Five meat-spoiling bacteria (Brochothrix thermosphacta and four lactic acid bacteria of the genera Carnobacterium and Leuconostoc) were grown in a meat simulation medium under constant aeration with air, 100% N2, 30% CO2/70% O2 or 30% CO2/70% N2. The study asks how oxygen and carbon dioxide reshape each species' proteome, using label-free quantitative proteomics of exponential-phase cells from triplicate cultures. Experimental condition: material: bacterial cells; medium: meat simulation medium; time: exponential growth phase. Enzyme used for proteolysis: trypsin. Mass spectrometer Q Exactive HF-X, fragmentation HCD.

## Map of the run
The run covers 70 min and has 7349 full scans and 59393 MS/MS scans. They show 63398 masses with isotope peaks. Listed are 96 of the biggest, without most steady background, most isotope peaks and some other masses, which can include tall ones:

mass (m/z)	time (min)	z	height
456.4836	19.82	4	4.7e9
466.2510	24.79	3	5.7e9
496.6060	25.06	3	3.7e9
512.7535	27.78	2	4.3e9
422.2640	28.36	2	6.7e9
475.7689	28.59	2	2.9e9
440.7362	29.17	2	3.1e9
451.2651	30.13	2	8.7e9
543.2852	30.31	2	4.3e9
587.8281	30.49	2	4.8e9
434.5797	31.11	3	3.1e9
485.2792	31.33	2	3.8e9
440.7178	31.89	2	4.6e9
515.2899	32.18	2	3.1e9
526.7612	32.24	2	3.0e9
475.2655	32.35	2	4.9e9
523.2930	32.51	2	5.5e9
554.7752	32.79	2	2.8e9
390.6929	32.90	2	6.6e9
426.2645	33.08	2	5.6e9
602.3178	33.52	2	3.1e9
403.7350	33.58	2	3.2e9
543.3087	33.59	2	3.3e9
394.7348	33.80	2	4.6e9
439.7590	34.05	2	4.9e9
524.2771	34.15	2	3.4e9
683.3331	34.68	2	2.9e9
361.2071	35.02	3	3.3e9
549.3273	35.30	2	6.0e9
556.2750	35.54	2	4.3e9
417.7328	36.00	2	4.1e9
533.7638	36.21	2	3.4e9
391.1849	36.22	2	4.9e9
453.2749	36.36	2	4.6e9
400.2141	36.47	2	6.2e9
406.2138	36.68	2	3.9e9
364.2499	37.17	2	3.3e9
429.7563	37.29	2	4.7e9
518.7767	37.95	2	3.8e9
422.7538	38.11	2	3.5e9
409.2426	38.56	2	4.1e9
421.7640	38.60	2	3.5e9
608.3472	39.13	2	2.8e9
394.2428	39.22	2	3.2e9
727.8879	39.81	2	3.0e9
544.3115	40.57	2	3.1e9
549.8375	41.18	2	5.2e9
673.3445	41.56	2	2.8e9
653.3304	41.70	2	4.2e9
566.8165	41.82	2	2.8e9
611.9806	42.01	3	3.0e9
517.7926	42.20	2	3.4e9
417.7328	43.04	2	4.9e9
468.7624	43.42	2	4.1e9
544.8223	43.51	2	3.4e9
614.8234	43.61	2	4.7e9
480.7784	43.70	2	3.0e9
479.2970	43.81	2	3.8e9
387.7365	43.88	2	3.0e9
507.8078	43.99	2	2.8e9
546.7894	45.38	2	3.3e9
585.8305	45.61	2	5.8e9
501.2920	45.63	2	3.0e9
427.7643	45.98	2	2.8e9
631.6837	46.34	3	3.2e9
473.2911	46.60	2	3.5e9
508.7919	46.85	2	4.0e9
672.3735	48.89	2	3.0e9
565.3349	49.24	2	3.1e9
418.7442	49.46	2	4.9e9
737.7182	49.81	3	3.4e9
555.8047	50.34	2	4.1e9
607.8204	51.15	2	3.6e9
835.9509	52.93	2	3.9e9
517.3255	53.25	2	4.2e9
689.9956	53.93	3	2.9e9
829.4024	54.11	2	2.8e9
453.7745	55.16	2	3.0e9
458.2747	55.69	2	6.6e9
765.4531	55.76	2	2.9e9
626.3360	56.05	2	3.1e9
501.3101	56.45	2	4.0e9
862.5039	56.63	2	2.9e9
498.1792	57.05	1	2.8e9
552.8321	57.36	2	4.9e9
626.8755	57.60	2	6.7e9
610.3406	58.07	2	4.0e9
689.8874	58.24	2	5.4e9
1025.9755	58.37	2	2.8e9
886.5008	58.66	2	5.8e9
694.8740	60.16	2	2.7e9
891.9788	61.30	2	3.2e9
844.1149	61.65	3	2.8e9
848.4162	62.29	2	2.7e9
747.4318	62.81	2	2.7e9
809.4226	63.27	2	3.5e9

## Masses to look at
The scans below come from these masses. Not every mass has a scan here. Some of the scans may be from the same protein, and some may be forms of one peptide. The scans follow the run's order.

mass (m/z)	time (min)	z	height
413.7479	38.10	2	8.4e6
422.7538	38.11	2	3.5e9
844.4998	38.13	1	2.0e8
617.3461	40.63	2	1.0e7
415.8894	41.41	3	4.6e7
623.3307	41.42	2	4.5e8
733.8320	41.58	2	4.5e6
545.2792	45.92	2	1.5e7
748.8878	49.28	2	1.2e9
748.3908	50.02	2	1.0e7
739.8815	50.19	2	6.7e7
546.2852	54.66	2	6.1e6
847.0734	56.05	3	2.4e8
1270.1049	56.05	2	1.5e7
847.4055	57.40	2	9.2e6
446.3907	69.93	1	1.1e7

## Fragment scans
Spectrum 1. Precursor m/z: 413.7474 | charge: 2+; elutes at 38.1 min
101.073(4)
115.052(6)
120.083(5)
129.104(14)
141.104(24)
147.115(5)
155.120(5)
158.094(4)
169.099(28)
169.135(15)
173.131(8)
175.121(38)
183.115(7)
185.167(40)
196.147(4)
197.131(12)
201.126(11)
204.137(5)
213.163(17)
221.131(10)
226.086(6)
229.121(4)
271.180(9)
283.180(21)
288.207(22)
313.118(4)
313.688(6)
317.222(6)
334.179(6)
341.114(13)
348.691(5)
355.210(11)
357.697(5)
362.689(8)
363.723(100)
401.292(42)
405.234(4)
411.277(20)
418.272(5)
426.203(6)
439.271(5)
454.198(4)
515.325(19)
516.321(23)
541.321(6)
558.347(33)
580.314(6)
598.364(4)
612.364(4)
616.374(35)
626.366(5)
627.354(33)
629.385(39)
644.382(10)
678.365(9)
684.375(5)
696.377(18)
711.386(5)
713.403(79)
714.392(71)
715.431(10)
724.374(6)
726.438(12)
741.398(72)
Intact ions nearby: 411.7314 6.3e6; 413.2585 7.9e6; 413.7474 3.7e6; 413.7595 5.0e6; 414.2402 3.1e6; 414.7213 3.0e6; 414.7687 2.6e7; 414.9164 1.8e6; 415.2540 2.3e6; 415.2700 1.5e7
Peaks accounted for: y6 713.403 | y3 401.292 | y1 175.121 | y5-NH3 627.354 | y4 516.321 | y2 288.207 | a3 283.180 | y6-NH3 696.377 | y5 644.382 | y2-NH3 271.180 | b2 183.115 | b4 426.203 | y5-H2O²⁺ 313.688 | y6-NH3²⁺ 348.691 | a2 155.120 | y5-H2O 626.366 | y1-NH3 158.094 | precursor-NH3²⁺ 405.234 | imm(Q) 101.073 | S(-18.01)QD internal 313.118
Top hit: IS(-18.01)QDILR (confidence 0.90)
Source protein: Small ribosomal subunit protein bS6 (rpsF, A0A9Q3SWN7)

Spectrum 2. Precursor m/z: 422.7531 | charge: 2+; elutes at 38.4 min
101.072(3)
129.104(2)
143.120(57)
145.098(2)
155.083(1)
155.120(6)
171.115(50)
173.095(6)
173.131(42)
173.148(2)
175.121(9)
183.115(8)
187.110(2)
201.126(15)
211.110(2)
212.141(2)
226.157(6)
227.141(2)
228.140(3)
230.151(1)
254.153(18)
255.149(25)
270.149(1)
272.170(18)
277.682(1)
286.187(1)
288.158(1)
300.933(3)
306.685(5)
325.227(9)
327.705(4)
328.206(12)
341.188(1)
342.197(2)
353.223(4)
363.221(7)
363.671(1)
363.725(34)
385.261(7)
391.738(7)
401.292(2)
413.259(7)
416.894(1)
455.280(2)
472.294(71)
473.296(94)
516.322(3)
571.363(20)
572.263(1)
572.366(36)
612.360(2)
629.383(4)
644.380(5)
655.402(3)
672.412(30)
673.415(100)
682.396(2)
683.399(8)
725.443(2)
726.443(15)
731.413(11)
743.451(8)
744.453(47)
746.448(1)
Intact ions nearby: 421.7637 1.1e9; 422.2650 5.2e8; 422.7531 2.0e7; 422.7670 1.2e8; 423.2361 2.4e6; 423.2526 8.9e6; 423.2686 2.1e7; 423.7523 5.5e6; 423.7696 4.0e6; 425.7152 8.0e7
Compared with scan 1, the neutral mass is about 18.01 Da heavier. The peaks in common include scan 1's y1, y3, y4 and y5. Shifted by that mass: scan 1's b2 to 201.126, y6 to 731.413.
Peaks accounted for: a2 173.131 | b2 201.126 | y6 731.413 | y1 175.121 | b2-H2O 183.115 | y5 644.380 | y4 516.322 | imm(Q) 101.072 | y3 401.292
Top hit: ISQDILR (confidence 0.85)
Source protein: Small ribosomal subunit protein bS6 (rpsF, A0A9Q3SWN7)
Apparently also in the isolation window: VATVSLPR, 2+, precursor 421.76. Ions: b2 171.115 | y3 385.261 | y4 472.294 | y5 571.363 | y6 672.412 | y7 743.451

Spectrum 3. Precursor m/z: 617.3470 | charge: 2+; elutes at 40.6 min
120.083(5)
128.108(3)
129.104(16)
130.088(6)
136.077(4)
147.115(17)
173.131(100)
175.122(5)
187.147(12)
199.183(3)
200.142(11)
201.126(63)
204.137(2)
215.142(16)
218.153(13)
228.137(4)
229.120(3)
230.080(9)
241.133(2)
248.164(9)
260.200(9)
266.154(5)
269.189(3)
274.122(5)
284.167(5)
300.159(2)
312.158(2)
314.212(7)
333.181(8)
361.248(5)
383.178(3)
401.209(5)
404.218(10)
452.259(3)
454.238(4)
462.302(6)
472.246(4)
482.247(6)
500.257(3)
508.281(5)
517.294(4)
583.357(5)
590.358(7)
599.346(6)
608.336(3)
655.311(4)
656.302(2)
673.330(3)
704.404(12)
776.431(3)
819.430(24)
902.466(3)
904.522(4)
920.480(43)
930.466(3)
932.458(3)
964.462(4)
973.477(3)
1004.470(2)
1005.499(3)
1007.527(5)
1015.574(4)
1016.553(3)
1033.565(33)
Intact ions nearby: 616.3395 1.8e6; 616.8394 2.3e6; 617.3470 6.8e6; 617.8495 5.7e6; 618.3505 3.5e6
Peaks accounted for: a2 173.131 | b2 201.126 | y9 920.480 | y10 1033.565 | y8 819.430 | y1 147.115 | LT internal 215.142 | y1-H2O 129.104 | y7 704.404 | LT-CO internal 187.147 | y2 248.164 | DN internal 230.080 | y6 590.358 | b3 314.212 | y4 462.302 | y1-NH3 130.088 | y8-H2O²⁺ 401.209 | y10-H2O²⁺ 508.281 | y3 361.248 | y9-H2O 902.466 | precursor-H2O²⁺ 608.336
Top hit: SILTDNGATITK (confidence 0.99)
Source protein: Small ribosomal subunit protein bS6 (rpsF, A0A9Q3SWN7)

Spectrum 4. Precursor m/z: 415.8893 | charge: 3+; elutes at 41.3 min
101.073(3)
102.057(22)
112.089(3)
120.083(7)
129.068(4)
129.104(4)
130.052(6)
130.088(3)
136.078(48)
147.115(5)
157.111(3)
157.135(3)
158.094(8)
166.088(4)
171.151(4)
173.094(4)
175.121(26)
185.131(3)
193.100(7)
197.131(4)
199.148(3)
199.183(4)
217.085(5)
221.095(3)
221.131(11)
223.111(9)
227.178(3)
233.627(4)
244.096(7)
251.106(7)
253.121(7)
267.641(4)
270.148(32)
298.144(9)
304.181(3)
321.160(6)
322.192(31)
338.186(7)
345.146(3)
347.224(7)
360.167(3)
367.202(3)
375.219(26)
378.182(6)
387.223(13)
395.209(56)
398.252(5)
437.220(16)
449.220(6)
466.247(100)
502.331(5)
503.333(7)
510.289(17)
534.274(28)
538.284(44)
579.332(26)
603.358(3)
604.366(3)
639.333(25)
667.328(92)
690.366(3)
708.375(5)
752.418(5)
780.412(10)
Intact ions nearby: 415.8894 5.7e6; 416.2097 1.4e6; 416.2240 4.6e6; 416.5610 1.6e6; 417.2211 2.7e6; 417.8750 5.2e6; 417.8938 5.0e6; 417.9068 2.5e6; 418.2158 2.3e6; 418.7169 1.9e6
Peaks accounted for: y4 466.247 | b5 667.328 | y3 395.209 | imm(Y) 136.078 | b4 538.284 | y5 579.332 | y1 175.121 | b3 375.219 | a5 639.333 | imm(E) 102.057 | a4 510.289 | b6 780.412 | y1-NH3 158.094 | GY-CO internal 193.100 | y2 338.186 | a3 347.224 | imm(F) 120.083 | y4-NH3 449.220 | y2-NH3 321.160 | y3-NH3 378.182 | a6 752.418 | y6 708.375 | y4²⁺ 233.627 | AG internal 129.068 | IA-CO internal 157.135 | y6-H2O 690.366 | y1-H2O 157.111 | AG-CO internal 101.073 | IA internal 185.131 | imm(R-NH3) 112.089 | GY internal 221.095 | b2 304.181
Top hit: RFAYEIAGYR (confidence 0.99)
Source protein: Small ribosomal subunit protein bS6 (rpsF, A0A9Q3SWN7)

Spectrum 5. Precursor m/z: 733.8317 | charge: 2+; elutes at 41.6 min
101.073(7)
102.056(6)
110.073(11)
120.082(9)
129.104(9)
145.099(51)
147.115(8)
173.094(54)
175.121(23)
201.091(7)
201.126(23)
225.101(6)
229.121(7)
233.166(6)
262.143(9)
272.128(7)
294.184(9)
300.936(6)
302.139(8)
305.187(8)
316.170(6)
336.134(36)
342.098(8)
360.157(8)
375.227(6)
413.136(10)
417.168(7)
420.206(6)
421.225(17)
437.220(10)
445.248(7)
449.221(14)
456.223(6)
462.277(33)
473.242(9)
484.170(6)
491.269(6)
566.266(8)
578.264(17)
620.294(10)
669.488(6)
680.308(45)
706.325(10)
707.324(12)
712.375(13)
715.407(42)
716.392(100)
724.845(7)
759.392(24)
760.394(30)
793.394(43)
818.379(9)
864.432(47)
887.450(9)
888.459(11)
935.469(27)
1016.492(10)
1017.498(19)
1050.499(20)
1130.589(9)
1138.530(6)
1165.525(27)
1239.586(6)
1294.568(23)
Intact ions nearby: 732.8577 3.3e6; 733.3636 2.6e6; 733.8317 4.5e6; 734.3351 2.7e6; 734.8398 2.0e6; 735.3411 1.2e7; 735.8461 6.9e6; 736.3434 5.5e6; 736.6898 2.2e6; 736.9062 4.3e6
Peaks accounted for: b2 173.094 | a2 145.099 | y7 864.432 | y5 680.308 | y6 793.394 | y8 935.469 | y10 1165.525 | y1 175.121 | y11 1294.568 | y9 1050.499 | y3 437.220 | imm(F) 120.082 | y4 566.266 | b3 302.139 | b4 417.168 | imm(E) 102.056
Top hit: TAEDDAAINEFDR (confidence 0.99)
Source protein: Small ribosomal subunit protein bS6 (rpsF, A0A9Q3SWN7)

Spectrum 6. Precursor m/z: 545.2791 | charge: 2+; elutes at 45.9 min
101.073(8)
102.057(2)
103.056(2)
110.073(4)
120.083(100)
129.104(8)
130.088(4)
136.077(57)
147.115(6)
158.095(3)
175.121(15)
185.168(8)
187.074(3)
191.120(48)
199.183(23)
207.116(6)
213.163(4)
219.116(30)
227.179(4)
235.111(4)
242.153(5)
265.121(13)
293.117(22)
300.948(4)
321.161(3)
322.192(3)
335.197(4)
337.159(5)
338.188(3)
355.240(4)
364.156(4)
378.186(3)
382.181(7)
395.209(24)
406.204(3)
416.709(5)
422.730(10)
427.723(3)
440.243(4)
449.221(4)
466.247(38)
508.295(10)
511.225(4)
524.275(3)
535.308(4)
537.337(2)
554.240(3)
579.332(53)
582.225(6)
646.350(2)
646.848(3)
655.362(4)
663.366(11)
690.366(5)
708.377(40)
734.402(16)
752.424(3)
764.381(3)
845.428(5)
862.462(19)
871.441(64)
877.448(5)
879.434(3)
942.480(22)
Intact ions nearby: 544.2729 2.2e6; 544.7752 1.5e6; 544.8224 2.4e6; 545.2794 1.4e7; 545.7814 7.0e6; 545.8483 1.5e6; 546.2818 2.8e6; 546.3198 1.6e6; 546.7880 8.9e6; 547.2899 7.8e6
Compared with scan 4, this peptide measures about 156.10 Da lighter. Shared peaks include that scan's y1, y2, y3, y4, y5 and y6. Moved by the same mass: that scan's b3 to 219.116 (b2 here), b4 to 382.181 (b3 here), b5 to 511.225 (b4 here).
Peaks accounted for: imm(F) 120.083 | y7 871.441 | imm(Y) 136.077 | y5 579.332 | a2 191.120 | y6 708.377 | y4 466.247 | b2 219.116 | y3 395.209 | y8 942.480 | YE internal 293.117 | y1 175.121 | YE-CO internal 265.121 | b3 382.181 | AY-CO internal 207.116 | y6-H2O 690.366 | IAG internal 242.153 | b4 511.225 | AYE internal 364.156 | AY internal 235.111 | y4-NH3 449.221 | YEI internal 406.204 | y3-NH3 378.186 | y1-NH3 158.095 | y2 338.188 | y2-NH3 321.161 | imm(E) 102.057
Top hit: FAYEIAGYR (confidence 0.99)
Source protein: Small ribosomal subunit protein bS6 (rpsF, A0A9Q3SWN7)
Apparently also in the isolation window: LIQAGANVFR, 2+, precursor 544.82. Ions: b2 227.179 | y2 322.192 | b3 355.240 | y4 535.308 | y6 663.366 | y7 734.402 | y8 862.462

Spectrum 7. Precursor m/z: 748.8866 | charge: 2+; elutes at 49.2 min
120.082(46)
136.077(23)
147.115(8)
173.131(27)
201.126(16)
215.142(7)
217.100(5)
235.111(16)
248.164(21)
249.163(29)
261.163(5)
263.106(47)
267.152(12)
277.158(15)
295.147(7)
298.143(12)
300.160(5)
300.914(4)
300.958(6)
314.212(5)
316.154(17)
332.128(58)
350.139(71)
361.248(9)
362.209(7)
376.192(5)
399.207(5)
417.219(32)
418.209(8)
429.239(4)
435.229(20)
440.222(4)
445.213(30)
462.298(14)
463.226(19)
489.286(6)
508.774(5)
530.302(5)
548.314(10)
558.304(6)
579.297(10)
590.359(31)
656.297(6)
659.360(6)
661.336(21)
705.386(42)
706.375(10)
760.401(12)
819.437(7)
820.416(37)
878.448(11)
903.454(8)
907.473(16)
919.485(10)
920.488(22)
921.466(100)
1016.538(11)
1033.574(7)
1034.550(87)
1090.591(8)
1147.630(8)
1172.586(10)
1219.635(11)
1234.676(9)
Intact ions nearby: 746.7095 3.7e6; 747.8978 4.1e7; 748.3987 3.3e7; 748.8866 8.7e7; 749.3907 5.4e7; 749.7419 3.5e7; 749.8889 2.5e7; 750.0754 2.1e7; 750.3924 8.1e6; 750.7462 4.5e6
Compared with scan 3, the neutral mass is about 263.08 Da heavier. Recurring here: that scan's y1, y2, y3, y4 and y6.
Peaks accounted for: y9 921.466 | y10 1034.550 | b3 350.139 | b3-H2O 332.128 | b2 263.106 | imm(F) 120.082 | y7 705.386 | y8 820.416 | y6 590.359 | b4-H2O 445.213 | SI-CO internal 173.131 | y2 248.164 | a4 435.229 | b4 463.226 | DSI internal 316.154 | SI internal 201.126 | a2 235.111 | y4 462.298 | DSI-H2O internal 298.143 | y10-H2O 1016.538 | y12 1234.676 | y3 361.248 | y9-H2O 903.454 | y11 1147.630 | y1 147.115 | LT internal 215.142 | b5-H2O 558.304 | y10-H2O²⁺ 508.774 | SIL internal 314.212 | DSIL internal 429.239
Top hit: FDSILTDN(+0.98)GATITK (confidence 0.99)
Source protein: Small ribosomal subunit protein bS6 (rpsF, A0A9Q3SWN7)

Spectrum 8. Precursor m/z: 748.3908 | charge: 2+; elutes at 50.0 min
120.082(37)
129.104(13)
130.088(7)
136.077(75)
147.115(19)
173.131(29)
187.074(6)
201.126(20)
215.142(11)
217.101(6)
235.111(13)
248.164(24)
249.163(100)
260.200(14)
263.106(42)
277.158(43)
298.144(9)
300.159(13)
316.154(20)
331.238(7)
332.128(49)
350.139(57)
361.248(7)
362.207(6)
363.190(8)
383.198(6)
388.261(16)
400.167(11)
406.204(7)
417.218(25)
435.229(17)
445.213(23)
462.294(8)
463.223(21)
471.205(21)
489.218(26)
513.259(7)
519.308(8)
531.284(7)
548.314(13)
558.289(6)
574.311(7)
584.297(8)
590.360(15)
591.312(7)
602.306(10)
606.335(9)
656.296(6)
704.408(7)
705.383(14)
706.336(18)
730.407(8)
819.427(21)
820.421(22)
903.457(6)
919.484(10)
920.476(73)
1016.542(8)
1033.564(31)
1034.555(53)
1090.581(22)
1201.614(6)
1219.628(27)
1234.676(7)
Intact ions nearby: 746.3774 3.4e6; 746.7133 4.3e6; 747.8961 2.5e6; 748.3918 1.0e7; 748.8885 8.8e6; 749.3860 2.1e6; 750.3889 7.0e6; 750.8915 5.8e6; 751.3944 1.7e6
Against scan 7, the neutral mass is about 0.99 Da lighter. Recurring here: scan 7's b2, b3, b4, y1, y2, y3, y4 and y6. Shifted by that mass: that scan's y7 to 704.408, y8 to 819.427, y9 to 920.476, y10 to 1033.564.
Peaks accounted for: y9 920.476 | b3 350.139 | b3-H2O 332.128 | b2 263.106 | imm(F) 120.082 | y10 1033.564 | y2 248.164 | b4-H2O 445.213 | y8 819.427 | b4 463.223 | DSI internal 316.154 | y1 147.115 | a4 435.229 | y6 590.360 | y1-H2O 129.104 | a2 235.111 | DSI-H2O internal 298.144 | y4 462.294 | y10-NH3 1016.542 | y1-NH3 130.088 | y3 361.248 | y7 704.408 | y9-NH3 903.457
Top hit: FDSILTDNGATITK (confidence 0.90)
Source protein: Small ribosomal subunit protein bS6 (rpsF, A0A9Q3SWN7)

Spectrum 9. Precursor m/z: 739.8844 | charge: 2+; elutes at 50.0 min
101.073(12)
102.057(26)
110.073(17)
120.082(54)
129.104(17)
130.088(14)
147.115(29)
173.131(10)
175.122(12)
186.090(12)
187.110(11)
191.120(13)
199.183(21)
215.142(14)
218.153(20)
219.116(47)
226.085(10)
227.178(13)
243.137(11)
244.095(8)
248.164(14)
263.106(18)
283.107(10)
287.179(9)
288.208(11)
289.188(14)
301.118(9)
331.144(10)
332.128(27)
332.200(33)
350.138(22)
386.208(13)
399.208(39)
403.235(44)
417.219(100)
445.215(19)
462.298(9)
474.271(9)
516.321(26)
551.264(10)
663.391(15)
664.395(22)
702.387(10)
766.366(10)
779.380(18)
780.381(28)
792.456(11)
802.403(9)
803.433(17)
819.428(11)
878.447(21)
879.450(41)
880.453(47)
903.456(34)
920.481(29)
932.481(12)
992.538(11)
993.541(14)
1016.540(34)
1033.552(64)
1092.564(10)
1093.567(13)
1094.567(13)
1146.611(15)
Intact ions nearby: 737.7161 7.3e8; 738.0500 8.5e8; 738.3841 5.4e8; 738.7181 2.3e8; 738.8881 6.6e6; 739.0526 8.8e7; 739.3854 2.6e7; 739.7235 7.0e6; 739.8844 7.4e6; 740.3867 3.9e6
Peaks accounted for: no assignments
Top hit: unassigned

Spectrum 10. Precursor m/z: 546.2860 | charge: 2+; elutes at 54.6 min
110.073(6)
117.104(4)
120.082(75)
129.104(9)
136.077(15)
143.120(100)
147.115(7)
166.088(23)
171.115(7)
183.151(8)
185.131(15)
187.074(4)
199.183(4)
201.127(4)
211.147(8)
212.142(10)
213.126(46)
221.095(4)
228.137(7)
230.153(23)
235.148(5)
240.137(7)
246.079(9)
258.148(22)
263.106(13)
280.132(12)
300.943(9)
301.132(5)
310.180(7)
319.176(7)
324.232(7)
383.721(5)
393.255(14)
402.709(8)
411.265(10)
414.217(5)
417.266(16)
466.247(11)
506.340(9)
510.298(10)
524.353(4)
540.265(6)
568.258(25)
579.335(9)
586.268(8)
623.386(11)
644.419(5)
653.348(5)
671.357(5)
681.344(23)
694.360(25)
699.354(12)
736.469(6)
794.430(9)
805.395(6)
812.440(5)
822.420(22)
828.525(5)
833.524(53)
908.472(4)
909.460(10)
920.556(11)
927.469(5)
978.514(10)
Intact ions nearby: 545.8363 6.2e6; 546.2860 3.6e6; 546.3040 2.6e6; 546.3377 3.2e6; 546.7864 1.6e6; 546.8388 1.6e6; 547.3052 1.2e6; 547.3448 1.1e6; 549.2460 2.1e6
Peaks accounted for: imm(F) 120.082 | b5-H2O 568.258 | y1 166.088 | b6-H2O 681.344 | a3 258.148 | imm(Y) 136.077 | y2-NH3 263.106 | b6 699.354 | y2 280.132 | b8-NH3 909.460 | b7-H2O 794.430 | b5 586.268 | imm(H) 110.073 | YHI internal 414.217 | b7 812.440 | a6 671.357 | b8-H2O 908.472 | b2 187.074
Top hit: EGVYHIINF (confidence 0.99)
Source protein: Small ribosomal subunit protein bS6 (rpsF, A0A9Q3SWN7)

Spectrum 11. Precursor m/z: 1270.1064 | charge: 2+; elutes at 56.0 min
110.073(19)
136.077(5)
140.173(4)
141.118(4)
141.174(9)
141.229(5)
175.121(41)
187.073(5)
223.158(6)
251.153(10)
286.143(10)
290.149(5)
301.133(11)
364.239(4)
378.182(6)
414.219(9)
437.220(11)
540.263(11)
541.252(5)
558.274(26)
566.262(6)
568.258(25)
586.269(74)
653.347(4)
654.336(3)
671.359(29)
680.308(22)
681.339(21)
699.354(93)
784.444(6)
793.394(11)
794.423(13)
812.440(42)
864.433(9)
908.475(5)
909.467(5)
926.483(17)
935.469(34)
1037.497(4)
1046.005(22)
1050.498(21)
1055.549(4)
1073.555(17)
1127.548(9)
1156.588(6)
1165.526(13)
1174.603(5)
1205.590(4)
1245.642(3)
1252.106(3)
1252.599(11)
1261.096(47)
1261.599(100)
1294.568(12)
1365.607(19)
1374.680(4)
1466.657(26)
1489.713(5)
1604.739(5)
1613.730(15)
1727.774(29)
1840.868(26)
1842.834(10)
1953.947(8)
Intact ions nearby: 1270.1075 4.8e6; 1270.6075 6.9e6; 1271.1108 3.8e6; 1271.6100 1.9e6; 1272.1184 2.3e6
Compared with scan 5, this peptide measures about 1072.55 Da heavier. The peaks in common include that scan's y4, y5, y6, y7, y8, y9, y10 and y11. Moved by the same mass: that scan's b2 to 1245.642 (b11 here), b3 to 1374.680 (b12 here), b4 to 1489.713 (b13 here).
Peaks accounted for: precursor-NH3²⁺ 1261.599 | b6 699.354 | b5 586.269 | precursor-H2O²⁺ 1261.096 | b7 812.440 | y1 175.121 | y8 935.469 | a6 671.359 | y15 1727.774 | a5 558.274 | y16 1840.868 | y13 1466.657 | b5-H2O 568.258 | y5 680.308 | y18²⁺ 1046.005 | b6-H2O 681.339 | y9 1050.498 | imm(H) 110.073 | y12 1365.607 | b8 926.483 | b9 1073.555 | y14 1613.730 | b7-H2O 794.423 | y10 1165.526 | y11 1294.568 | y6 793.394 | YH internal 301.133 | y3 437.220 | HI internal 251.153 | b3 286.143 | y7 864.433 | YHI internal 414.219 | y19²⁺ 1127.548 | y17 1953.947 | HI-CO internal 223.158 | y4 566.262 | a7 784.444 | b10-H2O 1156.588 | b14 1604.739 | b10 1174.603 | b8-H2O 908.475 | b13 1489.713 | y2 290.149 | imm(Y) 136.077 | b2 187.073 | b9-H2O 1055.549 | y21²⁺ 1205.590 | y18-NH3²⁺ 1037.497 | HII internal 364.239 | b12 1374.680 | b11 1245.642
Top hit: EGVYHIINFTAEDDAAINEFDR (confidence 0.99)
Source protein: Small ribosomal subunit protein bS6 (rpsF, A0A9Q3SWN7)

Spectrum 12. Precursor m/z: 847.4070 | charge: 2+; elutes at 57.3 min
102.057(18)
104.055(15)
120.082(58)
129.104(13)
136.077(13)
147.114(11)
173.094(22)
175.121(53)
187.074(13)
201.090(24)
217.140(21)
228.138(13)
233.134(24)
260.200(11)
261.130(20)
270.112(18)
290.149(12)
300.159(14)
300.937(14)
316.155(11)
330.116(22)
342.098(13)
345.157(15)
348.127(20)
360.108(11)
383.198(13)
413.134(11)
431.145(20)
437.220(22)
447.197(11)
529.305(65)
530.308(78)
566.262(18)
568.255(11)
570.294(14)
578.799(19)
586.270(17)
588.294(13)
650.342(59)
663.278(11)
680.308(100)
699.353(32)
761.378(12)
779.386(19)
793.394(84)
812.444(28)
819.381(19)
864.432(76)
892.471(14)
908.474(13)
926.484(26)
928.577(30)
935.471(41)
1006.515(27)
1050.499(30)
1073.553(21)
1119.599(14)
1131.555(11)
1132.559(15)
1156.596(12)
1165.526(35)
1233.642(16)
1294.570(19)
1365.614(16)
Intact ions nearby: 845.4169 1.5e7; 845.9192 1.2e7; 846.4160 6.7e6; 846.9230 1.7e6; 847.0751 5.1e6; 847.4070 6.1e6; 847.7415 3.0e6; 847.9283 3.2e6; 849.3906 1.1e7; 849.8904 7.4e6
Against scan 10, this peptide measures about 602.24 Da heavier. Recurring here: scan 10's b2, b5, b6 and b7.
Peaks accounted for: imm(F) 120.082 | b6 699.353 | b7 812.444 | b8 926.484 | b9 1073.553 | y4-H2O 431.145 | b10-H2O²⁺ 578.799 | a1 102.057 | b5 586.270 | b2 187.074 | imm(Y) 136.077 | b8-H2O 908.474 | b10-H2O 1156.596 | b5-H2O 568.255
Top hit: EGVYHIINFTAEDDA (confidence 0.80)
Source protein: Small ribosomal subunit protein bS6 (rpsF, A0A9Q3SWN7), if the peptide is right

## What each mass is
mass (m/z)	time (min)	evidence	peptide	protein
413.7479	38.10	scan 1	IS(-18.01)QDILR	rpsF
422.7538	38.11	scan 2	ISQDILR	rpsF
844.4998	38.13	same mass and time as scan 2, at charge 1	ISQDILR	rpsF
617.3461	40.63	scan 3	SILTDNGATITK	rpsF
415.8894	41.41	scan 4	RFAYEIAGYR	rpsF
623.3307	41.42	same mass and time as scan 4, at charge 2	RFAYEIAGYR	rpsF
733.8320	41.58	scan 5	TAEDDAAINEFDR	rpsF
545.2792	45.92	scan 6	FAYEIAGYR	rpsF
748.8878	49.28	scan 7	FDSILTDN(+0.98)GATITK	rpsF
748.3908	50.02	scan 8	FDSILTDNGATITK	rpsF
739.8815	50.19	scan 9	unlabelled	-
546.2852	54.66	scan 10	EGVYHIINF	rpsF
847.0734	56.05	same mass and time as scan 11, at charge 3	EGVYHIINFTAEDDAAINEFDR	rpsF
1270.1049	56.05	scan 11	EGVYHIINFTAEDDAAINEFDR	rpsF
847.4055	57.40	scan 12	EGVYHIINFTAEDDA (uncertain)	rpsF, if the peptide is right
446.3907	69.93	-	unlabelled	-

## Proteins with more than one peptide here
- Scans 1, 2, 3, 4, 5, 6, 7, 8, 10 and 11: 8 peptides of Small ribosomal subunit protein bS6 (rpsF, A0A9Q3SWN7). These scans cover residues 27-40, 48-79 and 83-89 of its 98 residues. Scan 12 may belong here too.